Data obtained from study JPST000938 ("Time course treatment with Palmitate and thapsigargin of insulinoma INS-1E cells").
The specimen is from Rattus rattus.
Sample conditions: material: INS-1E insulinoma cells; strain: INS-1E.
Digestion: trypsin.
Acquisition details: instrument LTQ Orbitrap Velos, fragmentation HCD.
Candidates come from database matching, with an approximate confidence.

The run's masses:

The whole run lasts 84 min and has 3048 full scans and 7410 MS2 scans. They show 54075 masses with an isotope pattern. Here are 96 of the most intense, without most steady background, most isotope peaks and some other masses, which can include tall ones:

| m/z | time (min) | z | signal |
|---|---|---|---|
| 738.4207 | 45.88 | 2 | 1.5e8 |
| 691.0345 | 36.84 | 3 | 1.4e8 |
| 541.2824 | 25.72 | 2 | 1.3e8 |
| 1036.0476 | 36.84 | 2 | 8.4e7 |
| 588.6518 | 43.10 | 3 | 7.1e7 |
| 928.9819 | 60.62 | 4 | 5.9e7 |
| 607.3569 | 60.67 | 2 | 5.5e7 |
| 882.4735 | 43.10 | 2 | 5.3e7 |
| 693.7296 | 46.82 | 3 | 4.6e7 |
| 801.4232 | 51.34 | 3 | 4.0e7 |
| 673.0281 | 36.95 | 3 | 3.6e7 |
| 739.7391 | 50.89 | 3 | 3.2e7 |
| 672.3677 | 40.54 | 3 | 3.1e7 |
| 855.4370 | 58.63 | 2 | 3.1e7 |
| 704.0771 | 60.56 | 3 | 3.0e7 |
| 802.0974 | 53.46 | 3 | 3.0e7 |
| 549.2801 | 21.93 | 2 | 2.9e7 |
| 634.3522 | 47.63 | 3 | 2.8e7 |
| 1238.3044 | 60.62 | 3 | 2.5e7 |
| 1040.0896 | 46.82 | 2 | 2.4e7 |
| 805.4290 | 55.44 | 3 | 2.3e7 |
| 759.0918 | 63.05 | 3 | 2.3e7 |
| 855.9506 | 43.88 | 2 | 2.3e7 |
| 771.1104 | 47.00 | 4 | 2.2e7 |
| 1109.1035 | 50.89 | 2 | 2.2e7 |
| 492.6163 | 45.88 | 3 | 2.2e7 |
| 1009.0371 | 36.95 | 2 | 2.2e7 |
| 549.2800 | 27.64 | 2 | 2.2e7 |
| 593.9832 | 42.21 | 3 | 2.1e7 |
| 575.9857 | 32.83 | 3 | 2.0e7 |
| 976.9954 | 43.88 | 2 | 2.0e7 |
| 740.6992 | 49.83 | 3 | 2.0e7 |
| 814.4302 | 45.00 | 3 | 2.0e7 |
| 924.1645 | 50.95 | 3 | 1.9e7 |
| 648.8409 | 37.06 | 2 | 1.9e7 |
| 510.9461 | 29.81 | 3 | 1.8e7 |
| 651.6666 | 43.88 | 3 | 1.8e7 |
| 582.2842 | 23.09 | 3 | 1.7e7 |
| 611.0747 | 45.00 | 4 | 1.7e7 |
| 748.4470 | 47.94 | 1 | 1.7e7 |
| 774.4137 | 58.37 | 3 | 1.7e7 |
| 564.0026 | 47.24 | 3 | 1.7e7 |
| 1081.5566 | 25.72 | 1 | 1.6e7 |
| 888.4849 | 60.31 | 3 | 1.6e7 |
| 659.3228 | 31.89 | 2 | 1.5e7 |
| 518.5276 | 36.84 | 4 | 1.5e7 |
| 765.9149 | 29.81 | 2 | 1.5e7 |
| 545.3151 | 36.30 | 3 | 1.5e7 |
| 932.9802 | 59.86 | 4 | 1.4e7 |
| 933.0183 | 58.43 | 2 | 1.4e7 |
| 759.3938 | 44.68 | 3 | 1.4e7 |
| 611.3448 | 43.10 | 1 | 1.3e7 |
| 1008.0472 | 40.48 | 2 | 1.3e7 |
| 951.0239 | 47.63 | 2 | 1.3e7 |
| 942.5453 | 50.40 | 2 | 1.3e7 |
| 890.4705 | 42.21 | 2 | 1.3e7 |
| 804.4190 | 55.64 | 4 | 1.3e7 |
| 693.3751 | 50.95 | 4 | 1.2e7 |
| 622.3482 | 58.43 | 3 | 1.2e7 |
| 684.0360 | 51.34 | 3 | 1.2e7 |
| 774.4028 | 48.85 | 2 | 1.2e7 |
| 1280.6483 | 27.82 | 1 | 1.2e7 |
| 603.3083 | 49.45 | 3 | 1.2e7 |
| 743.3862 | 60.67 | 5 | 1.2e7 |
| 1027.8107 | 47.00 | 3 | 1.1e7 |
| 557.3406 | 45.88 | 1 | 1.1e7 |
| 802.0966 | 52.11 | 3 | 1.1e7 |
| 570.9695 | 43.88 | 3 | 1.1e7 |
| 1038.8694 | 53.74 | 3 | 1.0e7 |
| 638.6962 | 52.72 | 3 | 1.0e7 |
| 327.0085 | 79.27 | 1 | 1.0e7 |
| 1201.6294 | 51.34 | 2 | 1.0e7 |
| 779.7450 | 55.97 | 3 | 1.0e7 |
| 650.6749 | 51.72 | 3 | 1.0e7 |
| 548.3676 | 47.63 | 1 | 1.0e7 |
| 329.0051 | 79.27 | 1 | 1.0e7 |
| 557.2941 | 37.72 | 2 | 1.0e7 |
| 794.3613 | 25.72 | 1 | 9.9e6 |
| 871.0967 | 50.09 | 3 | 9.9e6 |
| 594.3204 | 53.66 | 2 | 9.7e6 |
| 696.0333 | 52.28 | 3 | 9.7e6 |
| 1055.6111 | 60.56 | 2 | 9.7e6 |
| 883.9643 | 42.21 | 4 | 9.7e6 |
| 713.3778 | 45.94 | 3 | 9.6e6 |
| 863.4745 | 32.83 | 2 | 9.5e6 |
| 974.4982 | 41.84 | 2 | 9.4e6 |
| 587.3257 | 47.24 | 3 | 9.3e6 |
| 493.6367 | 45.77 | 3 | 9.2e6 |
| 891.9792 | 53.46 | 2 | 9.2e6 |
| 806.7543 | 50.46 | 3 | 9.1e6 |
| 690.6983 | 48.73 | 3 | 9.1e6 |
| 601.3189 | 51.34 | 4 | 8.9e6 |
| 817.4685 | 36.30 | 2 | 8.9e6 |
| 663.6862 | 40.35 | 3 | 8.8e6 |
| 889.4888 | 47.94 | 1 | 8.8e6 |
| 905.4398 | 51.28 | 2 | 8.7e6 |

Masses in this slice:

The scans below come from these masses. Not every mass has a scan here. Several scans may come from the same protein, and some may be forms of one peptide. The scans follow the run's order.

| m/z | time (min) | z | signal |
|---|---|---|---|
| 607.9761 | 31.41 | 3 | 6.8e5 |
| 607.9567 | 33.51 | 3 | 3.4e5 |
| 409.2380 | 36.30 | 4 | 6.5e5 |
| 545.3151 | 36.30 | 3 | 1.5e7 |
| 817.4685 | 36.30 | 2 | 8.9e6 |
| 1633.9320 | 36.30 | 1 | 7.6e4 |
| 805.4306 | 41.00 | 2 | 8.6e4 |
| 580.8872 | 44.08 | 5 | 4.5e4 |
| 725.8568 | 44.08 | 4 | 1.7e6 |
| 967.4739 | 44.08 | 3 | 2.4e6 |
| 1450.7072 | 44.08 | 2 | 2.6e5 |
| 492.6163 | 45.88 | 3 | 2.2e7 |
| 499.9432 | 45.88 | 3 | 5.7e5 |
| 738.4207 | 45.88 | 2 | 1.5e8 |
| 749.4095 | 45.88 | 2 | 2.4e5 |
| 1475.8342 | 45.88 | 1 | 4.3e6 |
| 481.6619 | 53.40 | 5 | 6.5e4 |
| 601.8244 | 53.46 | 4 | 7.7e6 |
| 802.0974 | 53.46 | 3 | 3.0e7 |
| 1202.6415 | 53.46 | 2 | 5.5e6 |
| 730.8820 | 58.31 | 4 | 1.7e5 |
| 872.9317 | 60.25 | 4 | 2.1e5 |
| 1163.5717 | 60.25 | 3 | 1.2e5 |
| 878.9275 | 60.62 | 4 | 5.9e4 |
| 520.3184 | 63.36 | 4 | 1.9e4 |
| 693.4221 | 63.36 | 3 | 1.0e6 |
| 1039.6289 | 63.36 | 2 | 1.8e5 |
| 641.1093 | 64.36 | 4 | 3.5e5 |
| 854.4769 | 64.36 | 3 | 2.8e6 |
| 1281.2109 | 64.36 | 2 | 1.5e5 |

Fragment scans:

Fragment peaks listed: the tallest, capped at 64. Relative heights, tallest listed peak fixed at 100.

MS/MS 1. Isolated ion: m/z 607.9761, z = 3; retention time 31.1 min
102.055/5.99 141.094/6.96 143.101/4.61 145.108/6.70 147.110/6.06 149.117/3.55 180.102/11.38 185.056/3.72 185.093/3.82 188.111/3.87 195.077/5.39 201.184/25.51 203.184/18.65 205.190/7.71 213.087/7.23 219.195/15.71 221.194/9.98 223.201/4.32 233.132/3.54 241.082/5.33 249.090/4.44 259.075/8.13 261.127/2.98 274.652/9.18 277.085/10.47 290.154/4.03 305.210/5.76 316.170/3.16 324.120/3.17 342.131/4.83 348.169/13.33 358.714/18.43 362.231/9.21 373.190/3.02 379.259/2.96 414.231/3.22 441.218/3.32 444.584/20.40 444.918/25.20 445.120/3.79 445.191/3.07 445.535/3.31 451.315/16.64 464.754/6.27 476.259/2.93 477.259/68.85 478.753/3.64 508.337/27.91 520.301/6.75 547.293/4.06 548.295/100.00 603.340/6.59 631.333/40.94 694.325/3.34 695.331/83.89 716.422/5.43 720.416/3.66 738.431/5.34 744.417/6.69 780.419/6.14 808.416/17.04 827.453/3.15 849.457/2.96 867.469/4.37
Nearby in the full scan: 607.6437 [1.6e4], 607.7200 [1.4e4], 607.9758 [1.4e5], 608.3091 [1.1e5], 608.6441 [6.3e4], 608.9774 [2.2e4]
Interpreted peaks: 451.315: y1, 508.337: y2, 738.431: y4, 867.469: y5, 362.231: b1, 477.259: b2, 548.295: b3, 695.331: b4, 808.416: b5, 720.416: y4-H2O, 849.457: y5-H2O, 631.333: b4-CH4SO, 744.417: b5-CH4SO, 520.301: a3, 780.419: a5, 233.132: internal-M(+15.99)I-CO, 249.090: internal-M(+15.99)E-CO, 259.075: internal-M(+15.99)E-H2O, 261.127: internal-M(+15.99)I, 277.085: internal-M(+15.99)E, 102.055: immonium E, 305.210: cleaved tag
Best hit: (+304.21)-GDAM(+15.99)IM(+15.99)EETGK(+304.21) [very strong]
From: Proliferation-associated protein 2G4 (Pa2g4, Q6AYD3, Rattus norvegicus)

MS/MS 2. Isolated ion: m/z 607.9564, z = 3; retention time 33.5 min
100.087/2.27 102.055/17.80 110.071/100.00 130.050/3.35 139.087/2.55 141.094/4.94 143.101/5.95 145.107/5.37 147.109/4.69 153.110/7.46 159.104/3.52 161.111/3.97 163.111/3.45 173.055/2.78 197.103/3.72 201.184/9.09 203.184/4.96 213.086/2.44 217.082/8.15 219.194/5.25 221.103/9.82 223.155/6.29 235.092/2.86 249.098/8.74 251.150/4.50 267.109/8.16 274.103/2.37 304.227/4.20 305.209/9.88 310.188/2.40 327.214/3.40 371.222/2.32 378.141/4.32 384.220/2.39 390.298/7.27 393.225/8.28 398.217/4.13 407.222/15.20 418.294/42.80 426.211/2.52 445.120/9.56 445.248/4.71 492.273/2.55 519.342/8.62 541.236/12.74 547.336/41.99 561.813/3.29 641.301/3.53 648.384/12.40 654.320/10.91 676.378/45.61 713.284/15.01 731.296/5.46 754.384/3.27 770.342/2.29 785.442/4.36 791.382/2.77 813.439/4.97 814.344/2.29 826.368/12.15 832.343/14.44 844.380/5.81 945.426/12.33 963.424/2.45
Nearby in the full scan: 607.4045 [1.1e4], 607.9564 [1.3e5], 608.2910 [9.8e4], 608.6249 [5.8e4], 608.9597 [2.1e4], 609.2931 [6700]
Interpreted peaks: none made
Best hit: no confident match

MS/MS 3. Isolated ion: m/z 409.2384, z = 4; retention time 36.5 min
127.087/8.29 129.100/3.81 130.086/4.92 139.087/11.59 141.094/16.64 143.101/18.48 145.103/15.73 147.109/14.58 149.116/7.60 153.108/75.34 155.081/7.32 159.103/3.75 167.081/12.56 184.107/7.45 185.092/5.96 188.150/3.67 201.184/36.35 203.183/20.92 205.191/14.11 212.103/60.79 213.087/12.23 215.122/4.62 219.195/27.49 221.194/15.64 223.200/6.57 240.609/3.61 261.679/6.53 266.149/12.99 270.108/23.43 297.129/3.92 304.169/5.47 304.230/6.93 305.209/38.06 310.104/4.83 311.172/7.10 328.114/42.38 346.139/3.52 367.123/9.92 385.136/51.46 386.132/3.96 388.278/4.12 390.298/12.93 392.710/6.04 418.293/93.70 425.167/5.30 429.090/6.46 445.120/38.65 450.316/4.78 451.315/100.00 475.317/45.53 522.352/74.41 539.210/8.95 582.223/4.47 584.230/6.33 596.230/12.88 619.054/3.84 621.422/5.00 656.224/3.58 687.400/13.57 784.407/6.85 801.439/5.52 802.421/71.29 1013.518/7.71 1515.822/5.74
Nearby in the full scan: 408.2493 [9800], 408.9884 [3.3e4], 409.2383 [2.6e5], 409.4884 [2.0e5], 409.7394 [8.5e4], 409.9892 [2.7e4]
Interpreted peaks: 451.315: y1, 522.352: y2, 261.679: y2 2+, 621.422: y3, 418.293: b1, 475.317: b2, 687.400: b4, 802.421: b5, 1013.518: b7, 784.407: b5-H2O, 390.298: a1, 270.108: internal-GPD, 311.172: internal-PNV, 328.114: internal-PDD, 385.136: internal-GPDD, 425.167: internal-PDDP, 539.210: internal-PDDPN, 305.209: cleaved tag, 386.132: internal-GPDD isotope
Best hit: (+304.21)-LGPDDPNVAK(+304.21) [very strong]
From: Kinesin light chain 1 (Klc1, P37285, Rattus norvegicus)

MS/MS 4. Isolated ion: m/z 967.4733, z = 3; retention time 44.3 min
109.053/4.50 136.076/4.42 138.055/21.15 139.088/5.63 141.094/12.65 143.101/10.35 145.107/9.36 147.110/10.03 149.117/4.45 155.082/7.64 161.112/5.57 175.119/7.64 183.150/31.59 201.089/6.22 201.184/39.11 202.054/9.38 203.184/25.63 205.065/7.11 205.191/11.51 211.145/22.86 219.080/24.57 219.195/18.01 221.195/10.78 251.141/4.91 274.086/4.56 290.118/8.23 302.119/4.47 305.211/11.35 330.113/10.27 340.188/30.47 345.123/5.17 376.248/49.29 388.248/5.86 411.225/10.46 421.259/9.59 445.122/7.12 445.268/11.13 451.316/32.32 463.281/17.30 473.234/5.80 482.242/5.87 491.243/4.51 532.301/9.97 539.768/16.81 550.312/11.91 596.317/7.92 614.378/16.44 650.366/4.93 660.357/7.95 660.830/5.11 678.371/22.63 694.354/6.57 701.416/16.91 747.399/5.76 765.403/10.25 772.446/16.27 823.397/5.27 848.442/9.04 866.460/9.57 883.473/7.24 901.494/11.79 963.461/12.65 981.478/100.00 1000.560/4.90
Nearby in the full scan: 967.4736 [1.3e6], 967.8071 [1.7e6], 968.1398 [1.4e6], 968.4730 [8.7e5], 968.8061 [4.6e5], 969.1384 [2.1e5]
Interpreted peaks: 451.316: y1, 614.378: y2, 701.416: y3, 772.446: y4, 901.494: y5, 1000.560: y6, 376.248: b1, 463.281: b2, 550.312: b3, 678.371: b4, 765.403: b5, 866.460: b6, 981.478: b7, 883.473: y5-H2O, 445.268: b2-H2O, 532.301: b3-H2O, 660.357: b4-H2O, 747.399: b5-H2O, 848.442: b6-H2O, 963.461: b7-H2O, 183.150: internal-PL-CO, 201.089: internal-EA, 205.065: internal-M(+15.99)G, 211.145: internal-PL, 219.080: internal-AM(+15.99), 290.118: internal-AM(+15.99)A, 340.188: internal-PLE, 411.225: internal-PLEA, 136.076: immonium Y, 305.211: cleaved tag
Best hit: (+304.21)-ASSQSTDPLEAM(+15.99)AM(+15.99)GSVEASYK(+304.21) [very strong]
From: Pyruvate kinase PKM (Pkm, P11980, Rattus norvegicus)

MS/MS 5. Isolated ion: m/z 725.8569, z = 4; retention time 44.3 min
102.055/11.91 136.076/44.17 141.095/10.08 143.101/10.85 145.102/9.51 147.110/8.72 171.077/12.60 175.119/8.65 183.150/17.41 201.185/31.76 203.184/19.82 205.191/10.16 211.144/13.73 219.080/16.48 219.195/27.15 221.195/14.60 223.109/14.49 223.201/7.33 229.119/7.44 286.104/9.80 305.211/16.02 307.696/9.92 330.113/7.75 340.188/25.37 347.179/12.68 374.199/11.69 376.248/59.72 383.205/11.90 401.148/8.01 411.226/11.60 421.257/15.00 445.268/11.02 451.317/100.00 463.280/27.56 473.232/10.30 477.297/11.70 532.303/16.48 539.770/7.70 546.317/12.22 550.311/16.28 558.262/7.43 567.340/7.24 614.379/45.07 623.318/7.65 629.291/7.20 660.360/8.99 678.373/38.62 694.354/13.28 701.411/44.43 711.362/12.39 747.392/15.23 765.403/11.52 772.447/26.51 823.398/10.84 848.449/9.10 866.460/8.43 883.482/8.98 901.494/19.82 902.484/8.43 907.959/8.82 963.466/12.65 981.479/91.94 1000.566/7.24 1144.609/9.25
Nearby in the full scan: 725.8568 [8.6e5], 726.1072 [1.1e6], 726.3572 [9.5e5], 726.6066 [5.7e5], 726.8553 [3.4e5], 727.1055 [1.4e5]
The same neutral mass as scan 4, at another charge and at about the same time. Shared peaks include that scan's b6, b7, y1, y2, y3, y4, y5 and y6.
Interpreted peaks: 451.317: y1, 614.379: y2, 307.696: y2 2+, 701.411: y3, 772.447: y4, 901.494: y5, 1000.566: y6, 1144.609: y8, 376.248: b1, 463.280: b2, 550.311: b3, 678.373: b4, 765.403: b5, 866.460: b6, 981.479: b7, 883.482: y5-H2O, 445.268: b2-H2O, 532.303: b3-H2O, 660.360: b4-H2O, 747.392: b5-H2O, 848.449: b6-H2O, 963.466: b7-H2O, 183.150: internal-PL-CO, 211.144: internal-PL, 219.080: internal-AM(+15.99), 229.119: internal-VE, 340.188: internal-PLE, 411.226: internal-PLEA, 558.262: internal-PLEAM(+15.99), 629.291: internal-PLEAM(+15.99)A, 102.055: immonium E, 136.076: immonium Y, 305.211: cleaved tag, 902.484: y5 isotope
Best hit: (+304.21)-ASSQSTDPLEAM(+15.99)AM(+15.99)GSVEASYK(+304.21) [very strong]
From: Pyruvate kinase PKM (Pkm, P11980, Rattus norvegicus)

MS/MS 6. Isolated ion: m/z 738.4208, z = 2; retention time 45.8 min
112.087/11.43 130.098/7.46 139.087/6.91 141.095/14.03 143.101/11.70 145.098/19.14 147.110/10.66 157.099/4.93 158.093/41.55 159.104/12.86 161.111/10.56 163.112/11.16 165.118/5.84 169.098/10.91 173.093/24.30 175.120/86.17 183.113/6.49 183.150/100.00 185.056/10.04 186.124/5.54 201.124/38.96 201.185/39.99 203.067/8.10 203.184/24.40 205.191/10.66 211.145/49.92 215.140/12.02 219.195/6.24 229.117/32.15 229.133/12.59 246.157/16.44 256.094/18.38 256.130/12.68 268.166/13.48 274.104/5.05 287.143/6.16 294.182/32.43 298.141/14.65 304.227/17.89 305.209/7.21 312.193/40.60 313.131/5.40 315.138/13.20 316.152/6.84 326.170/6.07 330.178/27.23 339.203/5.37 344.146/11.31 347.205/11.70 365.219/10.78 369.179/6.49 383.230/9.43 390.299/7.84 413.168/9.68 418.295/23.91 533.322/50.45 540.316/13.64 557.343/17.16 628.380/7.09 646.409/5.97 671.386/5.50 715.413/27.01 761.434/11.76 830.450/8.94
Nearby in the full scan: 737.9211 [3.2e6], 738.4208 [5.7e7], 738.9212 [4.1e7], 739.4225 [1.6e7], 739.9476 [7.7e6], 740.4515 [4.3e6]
Interpreted peaks: 175.120: y1, 246.157: y2, 347.205: y3, 557.343: y5, 628.380: y6, 715.413: y7, 418.295: b1, 533.322: b2, 646.409: b3, 761.434: b4, 158.093: y1-NH3, 229.133: y2-NH3, 330.178: y3-NH3, 540.316: y5-NH3, 390.299: a1, 256.094: internal-DSA-H2O, 256.130: internal-SAP, 274.104: internal-DSA, 294.182: internal-PIT-H2O, 298.141: internal-IDS-H2O, 312.193: internal-PIT, 316.152: internal-IDS, 344.146: internal-DID, 383.230: internal-APIT, 112.087: immonium R-NH3, 305.209: cleaved tag
Best hit: (+304.21)-LDIDSAPITAR [very strong]
From: Pyruvate kinase PKM (Pkm, P11980, Rattus norvegicus)

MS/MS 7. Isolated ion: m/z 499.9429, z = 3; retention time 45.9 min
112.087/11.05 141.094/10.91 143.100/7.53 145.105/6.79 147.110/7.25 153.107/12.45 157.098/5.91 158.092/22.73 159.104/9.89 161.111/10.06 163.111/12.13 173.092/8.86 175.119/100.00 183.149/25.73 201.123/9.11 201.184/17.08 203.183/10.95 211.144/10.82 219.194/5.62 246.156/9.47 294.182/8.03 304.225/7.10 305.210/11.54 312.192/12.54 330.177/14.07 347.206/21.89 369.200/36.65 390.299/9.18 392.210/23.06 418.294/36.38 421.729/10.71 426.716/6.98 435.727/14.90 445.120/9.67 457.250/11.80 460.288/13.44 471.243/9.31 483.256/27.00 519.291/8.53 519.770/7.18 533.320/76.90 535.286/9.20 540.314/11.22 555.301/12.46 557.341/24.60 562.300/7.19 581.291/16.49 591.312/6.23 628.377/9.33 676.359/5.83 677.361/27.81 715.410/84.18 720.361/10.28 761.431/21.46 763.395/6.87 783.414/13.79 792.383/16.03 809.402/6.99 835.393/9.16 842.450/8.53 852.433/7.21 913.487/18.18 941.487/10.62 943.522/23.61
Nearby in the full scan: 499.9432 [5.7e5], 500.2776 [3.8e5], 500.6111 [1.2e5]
Compared with scan 6, this peptide measures about 21.98 Da heavier. Shared peaks include scan 6's b1, b2, y1, y2, y3, y5, y6 and y7. Moved by the same mass: that scan's b4 to 783.414.
Interpreted peaks: 175.119: y1, 246.156: y2, 347.206: y3, 460.288: y4, 557.341: y5, 628.377: y6, 715.410: y7, 426.716: y8 2+, 483.256: y9 2+, 418.294: b1, 533.320: b2, 783.414: b4, 941.487: b6, 158.092: y1-NH3, 330.177: y3-NH3, 540.314: y5-NH3, 835.393: y8-NH3, 390.299: a1, 913.487: a6, 173.092: internal-TA, 183.149: internal-PI-CO, 211.144: internal-PI, 294.182: internal-PIT-H2O, 312.192: internal-PIT, 112.087: immonium R-NH3, 305.210: cleaved tag
Best hit: (+304.21)-LDIDSAPITAR + a sodium ion in place of a proton (+21.982 Da) (site open) [strong]
From: Pyruvate kinase PKM (Pkm, P11980, Rattus norvegicus)

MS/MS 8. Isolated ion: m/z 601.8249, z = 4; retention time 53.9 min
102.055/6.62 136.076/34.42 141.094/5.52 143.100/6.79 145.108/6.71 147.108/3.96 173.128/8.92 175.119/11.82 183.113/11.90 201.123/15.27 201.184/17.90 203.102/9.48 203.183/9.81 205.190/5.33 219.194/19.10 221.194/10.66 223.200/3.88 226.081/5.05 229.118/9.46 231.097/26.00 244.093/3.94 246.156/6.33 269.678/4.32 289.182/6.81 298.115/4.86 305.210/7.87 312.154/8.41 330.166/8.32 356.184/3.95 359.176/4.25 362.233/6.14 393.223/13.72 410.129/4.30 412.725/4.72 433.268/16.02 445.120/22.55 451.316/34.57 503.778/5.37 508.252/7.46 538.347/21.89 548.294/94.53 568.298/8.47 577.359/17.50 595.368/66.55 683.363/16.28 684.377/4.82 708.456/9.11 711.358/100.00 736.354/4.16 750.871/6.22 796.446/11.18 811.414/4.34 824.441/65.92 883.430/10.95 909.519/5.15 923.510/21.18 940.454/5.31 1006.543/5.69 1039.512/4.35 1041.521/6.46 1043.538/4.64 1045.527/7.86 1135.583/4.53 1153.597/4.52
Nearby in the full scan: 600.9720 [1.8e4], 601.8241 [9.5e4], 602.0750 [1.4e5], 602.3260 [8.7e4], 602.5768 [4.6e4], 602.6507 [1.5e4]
Interpreted peaks: 451.316: y1, 538.347: y2, 269.678: y2 2+, 595.368: y3, 708.456: y4, 909.519: y7, 362.233: b1, 433.268: b2, 548.294: b3, 711.358: b4, 824.441: b5, 923.510: b6, 1153.597: b8, 577.359: y3-H2O, 289.182: y3-H2O 2+, 503.778: y8-NH3 2+, 568.298: y9-NH3 2+, 1006.543: b7-H2O, 1135.583: b8-H2O, 683.363: a4, 796.446: a5, 173.128: internal-VT-CO, 183.113: internal-VT-H2O, 201.123: internal-VT, 203.102: internal-TE-CO, 226.081: internal-EN-H2O, 229.118: internal-EV, 231.097: internal-TE, 244.093: internal-EN, 312.154: internal-VTE-H2O, 330.166: internal-VTE, 102.055: immonium E, 136.076: immonium Y, 305.210: cleaved tag, 684.377: a4 isotope
Best hit: (+304.21)-GADYLVTEVENGGSLGSK(+304.21) [very strong]
From: Pyruvate kinase PKM (Pkm, P11980, Rattus norvegicus)

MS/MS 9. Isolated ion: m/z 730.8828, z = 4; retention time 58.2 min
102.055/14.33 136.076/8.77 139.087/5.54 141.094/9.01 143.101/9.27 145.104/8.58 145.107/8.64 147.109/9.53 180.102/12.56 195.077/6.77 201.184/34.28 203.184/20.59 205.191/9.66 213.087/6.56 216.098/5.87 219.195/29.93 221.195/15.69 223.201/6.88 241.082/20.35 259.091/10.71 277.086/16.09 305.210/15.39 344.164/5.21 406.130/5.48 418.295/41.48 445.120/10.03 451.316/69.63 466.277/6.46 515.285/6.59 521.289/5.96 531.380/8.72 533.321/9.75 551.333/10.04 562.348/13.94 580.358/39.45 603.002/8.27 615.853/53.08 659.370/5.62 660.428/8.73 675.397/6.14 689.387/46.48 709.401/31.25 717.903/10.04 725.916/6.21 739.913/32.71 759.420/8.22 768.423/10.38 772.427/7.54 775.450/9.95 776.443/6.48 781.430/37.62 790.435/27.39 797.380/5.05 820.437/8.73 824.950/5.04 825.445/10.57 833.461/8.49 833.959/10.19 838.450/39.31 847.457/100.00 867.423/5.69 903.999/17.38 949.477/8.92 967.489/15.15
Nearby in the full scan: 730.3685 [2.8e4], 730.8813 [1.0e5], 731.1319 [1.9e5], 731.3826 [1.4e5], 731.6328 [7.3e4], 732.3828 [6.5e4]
Interpreted peaks: 451.316: y1, 580.358: y2, 709.401: y3, 838.450: y4, 967.489: y5, 797.380: y17 3+, 418.295: b1, 531.380: b2, 660.428: b3, 775.450: b4, 466.277: b5 2+, 551.333: b7 2+, 615.853: b8 2+, 689.387: b9 2+, 739.913: b10 2+, 790.435: b11 2+, 847.457: b12 2+, 903.999: b13 2+, 562.348: y2-H2O, 820.437: y4-H2O, 949.477: y5-H2O, 781.430: b11-H2O 2+, 216.098: internal-TN, 241.082: internal-EE-H2O, 259.091: internal-EE, 277.086: internal-M(+15.99)E, 406.130: internal-M(+15.99)EE, 102.055: immonium E, 305.210: cleaved tag, 776.443: b4 isotope
Best hit: (+304.21)-LLEDRVAEFTTNLM(+15.99)EEEEK(+304.21) [very strong]
From: a variant or close relative of Myosin-9 (Myh9, Q62812, Rattus norvegicus)

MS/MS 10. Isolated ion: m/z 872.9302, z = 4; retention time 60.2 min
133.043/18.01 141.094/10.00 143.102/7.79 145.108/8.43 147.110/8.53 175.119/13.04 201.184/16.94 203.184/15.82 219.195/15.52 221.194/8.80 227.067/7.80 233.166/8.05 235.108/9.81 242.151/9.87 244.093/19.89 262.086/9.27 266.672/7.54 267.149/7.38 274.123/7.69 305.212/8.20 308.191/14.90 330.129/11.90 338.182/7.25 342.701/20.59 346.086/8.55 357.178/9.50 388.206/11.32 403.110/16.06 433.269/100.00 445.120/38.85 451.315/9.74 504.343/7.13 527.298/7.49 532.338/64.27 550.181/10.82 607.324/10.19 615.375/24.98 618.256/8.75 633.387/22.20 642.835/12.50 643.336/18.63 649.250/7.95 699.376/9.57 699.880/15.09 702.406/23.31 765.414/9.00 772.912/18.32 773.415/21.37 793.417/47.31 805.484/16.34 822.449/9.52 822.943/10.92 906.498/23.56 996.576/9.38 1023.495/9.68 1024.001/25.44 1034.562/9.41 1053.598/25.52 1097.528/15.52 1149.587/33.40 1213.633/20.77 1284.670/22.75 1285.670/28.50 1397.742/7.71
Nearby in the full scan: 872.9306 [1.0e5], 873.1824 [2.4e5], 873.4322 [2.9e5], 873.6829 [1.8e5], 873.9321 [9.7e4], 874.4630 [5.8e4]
Interpreted peaks: 175.119: y1, 338.182: y2, 996.576: y5, 1053.598: y6, 527.298: y6 2+, 1213.633: y7, 607.324: y7 2+, 1284.670: y8, 642.835: y8 2+, 1397.742: y9, 699.376: y9 2+, 772.912: y10 2+, 822.449: y11 2+, 1023.495: y15 2+, 433.269: b1, 532.338: b2, 633.387: b3, 793.417: b4, 906.498: b5, 1034.562: b6, 1149.587: b7, 615.375: b3-H2O, 504.343: a2, 765.414: a4, 242.151: internal-LQ, 244.093: internal-QD, 262.086: internal-TC(+57.02), 274.123: internal-C(+57.02)L, 330.129: internal-DDV, 346.086: internal-DDD, 357.178: internal-LQD, 403.110: internal-GDDD, 133.043: immonium C(cam), 305.212: cleaved tag, 643.336: y8 2+ isotope, 699.880: y9 2+ isotope, 773.415: y10 2+ isotope, 822.943: y11 2+ isotope, 1285.670: y8 isotope
Best hit: (+304.21)-QVTC(+57.02)LQDFFGDDDVFIAC(+57.02)GPEK(+304.21)YR [very strong]
From: Serine/threonine-protein kinase DCLK2 (Dclk2, Q5MPA9, Rattus norvegicus)

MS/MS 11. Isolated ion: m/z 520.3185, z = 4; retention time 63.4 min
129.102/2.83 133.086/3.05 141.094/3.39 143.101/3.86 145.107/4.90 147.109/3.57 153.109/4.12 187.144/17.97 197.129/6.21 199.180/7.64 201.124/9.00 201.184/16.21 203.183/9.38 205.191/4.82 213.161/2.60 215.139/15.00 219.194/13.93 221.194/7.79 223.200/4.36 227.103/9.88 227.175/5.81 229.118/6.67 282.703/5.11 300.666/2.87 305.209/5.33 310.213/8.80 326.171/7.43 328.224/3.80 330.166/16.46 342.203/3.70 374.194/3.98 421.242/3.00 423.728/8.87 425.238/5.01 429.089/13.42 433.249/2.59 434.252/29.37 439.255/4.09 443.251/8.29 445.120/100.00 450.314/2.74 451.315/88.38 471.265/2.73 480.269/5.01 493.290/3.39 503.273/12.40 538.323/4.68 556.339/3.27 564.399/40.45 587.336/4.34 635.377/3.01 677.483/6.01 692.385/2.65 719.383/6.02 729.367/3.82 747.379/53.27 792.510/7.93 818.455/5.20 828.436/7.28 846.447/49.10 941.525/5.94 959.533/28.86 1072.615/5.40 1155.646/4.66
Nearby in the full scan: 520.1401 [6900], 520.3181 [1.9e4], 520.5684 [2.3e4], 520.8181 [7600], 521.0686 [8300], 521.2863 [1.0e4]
Interpreted peaks: 451.315: y1, 564.399: y2, 282.703: y2 2+, 677.483: y3, 792.510: y4, 434.252: b1, 747.379: b4, 846.447: b5, 959.533: b6, 1072.615: b7, 503.273: b2-H2O, 729.367: b4-H2O, 828.436: b5-H2O, 941.525: b6-H2O, 1155.646: b8-H2O, 493.290: a2, 719.383: a4, 818.455: a5, 187.144: internal-LT-CO, 197.129: internal-LT-H2O, 199.180: internal-LL-CO, 201.124: internal-EV-CO, 213.161: internal-VL, 215.139: internal-LT, 227.103: internal-PE, 227.175: internal-LL, 229.118: internal-EV, 310.213: internal-LLT-H2O, 326.171: internal-PEV, 328.224: internal-LLT, 330.166: internal-TLD, 342.203: internal-EVL, 439.255: internal-PEVL, 443.251: internal-LTLD, 305.209: cleaved tag
Best hit: (+304.21)-ESPEVLLTLDILK(+304.21) [very strong]
From: Cytoplasmic dynein 1 heavy chain 1 (Dync1h1, P38650, Rattus norvegicus)

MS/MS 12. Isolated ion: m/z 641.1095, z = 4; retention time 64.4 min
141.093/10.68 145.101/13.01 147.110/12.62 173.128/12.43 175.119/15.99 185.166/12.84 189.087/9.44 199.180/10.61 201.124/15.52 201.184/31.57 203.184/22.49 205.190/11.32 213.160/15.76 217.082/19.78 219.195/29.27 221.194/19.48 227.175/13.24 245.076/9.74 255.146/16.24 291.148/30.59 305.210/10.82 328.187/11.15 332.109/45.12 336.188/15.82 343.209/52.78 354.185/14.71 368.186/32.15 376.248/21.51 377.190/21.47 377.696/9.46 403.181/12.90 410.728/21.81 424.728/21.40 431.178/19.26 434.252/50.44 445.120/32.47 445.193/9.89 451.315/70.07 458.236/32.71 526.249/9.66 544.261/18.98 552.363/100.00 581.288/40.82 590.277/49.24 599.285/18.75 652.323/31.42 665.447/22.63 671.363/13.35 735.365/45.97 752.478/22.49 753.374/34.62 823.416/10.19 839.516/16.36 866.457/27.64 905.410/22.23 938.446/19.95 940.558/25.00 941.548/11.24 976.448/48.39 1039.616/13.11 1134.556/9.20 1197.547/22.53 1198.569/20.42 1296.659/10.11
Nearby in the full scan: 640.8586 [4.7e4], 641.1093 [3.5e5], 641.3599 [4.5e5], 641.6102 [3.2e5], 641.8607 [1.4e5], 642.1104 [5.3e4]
Interpreted peaks: 451.315: y1, 552.363: y2, 665.447: y3, 752.478: y4, 839.516: y5, 940.558: y6, 1039.616: y7, 434.252: b1, 581.288: b2, 652.323: b3, 753.374: b4, 866.457: b5, 1197.547: b8, 735.365: b4-H2O, 328.187: internal-DVI, 332.109: internal-SED, 431.178: internal-SEDV, 445.193: internal-ISED, 305.210: cleaved tag, 941.548: y6 isotope, 1198.569: b8 isotope
Best hit: (+304.21)-EM(+15.99)ATISEDVIIVTSSLTK(+304.21) [very strong]
From: Coatomer subunit gamma-2 (Copg2, D4ABY2, Rattus norvegicus)

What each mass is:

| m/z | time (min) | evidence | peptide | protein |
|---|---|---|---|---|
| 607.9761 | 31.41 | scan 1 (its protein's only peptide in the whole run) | (+304.21)-GDAM(+15.99)IM(+15.99)EETGK(+304.21) | Pa2g4 (rests on one peptide) |
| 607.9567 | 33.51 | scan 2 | unassigned | - |
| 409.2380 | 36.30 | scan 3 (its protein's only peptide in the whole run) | (+304.21)-LGPDDPNVAK(+304.21) | Klc1 (rests on one peptide) |
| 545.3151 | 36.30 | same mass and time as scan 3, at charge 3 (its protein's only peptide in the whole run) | (+304.21)-LGPDDPNVAK(+304.21) | Klc1 (rests on one peptide) |
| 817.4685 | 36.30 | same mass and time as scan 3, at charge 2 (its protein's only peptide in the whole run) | (+304.21)-LGPDDPNVAK(+304.21) | Klc1 (rests on one peptide) |
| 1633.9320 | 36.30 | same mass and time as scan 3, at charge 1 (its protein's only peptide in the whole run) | (+304.21)-LGPDDPNVAK(+304.21) | Klc1 (rests on one peptide) |
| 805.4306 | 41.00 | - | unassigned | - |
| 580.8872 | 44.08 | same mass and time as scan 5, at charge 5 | (+304.21)-ASSQSTDPLEAM(+15.99)AM(+15.99)GSVEASYK(+304.21) | Pkm |
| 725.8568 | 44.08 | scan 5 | (+304.21)-ASSQSTDPLEAM(+15.99)AM(+15.99)GSVEASYK(+304.21) | Pkm |
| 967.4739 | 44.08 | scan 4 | (+304.21)-ASSQSTDPLEAM(+15.99)AM(+15.99)GSVEASYK(+304.21) | Pkm |
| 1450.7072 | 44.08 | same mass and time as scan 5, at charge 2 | (+304.21)-ASSQSTDPLEAM(+15.99)AM(+15.99)GSVEASYK(+304.21) | Pkm |
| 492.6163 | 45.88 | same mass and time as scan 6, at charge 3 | (+304.21)-LDIDSAPITAR | Pkm |
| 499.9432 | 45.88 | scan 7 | (+304.21)-LDIDSAPITAR with a sodium ion in place of a proton (+21.982 Da); the site is not settled | Pkm |
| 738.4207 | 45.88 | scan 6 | (+304.21)-LDIDSAPITAR | Pkm |
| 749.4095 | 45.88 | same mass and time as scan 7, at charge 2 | (+304.21)-LDIDSAPITAR plus a sodium ion in place of a proton (+21.982 Da), site not determined | Pkm |
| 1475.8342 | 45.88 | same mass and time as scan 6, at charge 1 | (+304.21)-LDIDSAPITAR | Pkm |
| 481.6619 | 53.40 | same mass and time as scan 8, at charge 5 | (+304.21)-GADYLVTEVENGGSLGSK(+304.21) | Pkm |
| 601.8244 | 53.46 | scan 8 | (+304.21)-GADYLVTEVENGGSLGSK(+304.21) | Pkm |
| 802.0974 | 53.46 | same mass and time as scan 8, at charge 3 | (+304.21)-GADYLVTEVENGGSLGSK(+304.21) | Pkm |
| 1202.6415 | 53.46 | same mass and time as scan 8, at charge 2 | (+304.21)-GADYLVTEVENGGSLGSK(+304.21) | Pkm |
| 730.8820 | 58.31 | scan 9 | (+304.21)-LLEDRVAEFTTNLM(+15.99)EEEEK(+304.21) | a variant or close relative of Myh9 |
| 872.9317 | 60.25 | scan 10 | (+304.21)-QVTC(+57.02)LQDFFGDDDVFIAC(+57.02)GPEK(+304.21)YR | Dclk2 |
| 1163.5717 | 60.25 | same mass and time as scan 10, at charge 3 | (+304.21)-QVTC(+57.02)LQDFFGDDDVFIAC(+57.02)GPEK(+304.21)YR | Dclk2 |
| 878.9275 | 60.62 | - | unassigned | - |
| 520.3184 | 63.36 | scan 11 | (+304.21)-ESPEVLLTLDILK(+304.21) | Dync1h1 |
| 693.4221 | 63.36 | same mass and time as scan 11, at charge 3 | (+304.21)-ESPEVLLTLDILK(+304.21) | Dync1h1 |
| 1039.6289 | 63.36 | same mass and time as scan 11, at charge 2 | (+304.21)-ESPEVLLTLDILK(+304.21) | Dync1h1 |
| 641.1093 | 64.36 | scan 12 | (+304.21)-EM(+15.99)ATISEDVIIVTSSLTK(+304.21) | Copg2 |
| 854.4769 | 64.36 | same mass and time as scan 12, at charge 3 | (+304.21)-EM(+15.99)ATISEDVIIVTSSLTK(+304.21) | Copg2 |
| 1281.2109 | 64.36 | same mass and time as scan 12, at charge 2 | (+304.21)-EM(+15.99)ATISEDVIIVTSSLTK(+304.21) | Copg2 |

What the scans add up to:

- Scans 4, 5, 6, 7 and 8: 3 peptides of Pyruvate kinase PKM (Pkm, P11980, Rattus norvegicus). These scans cover residues 33-43, 189-206 and 401-422 of its 531 residues.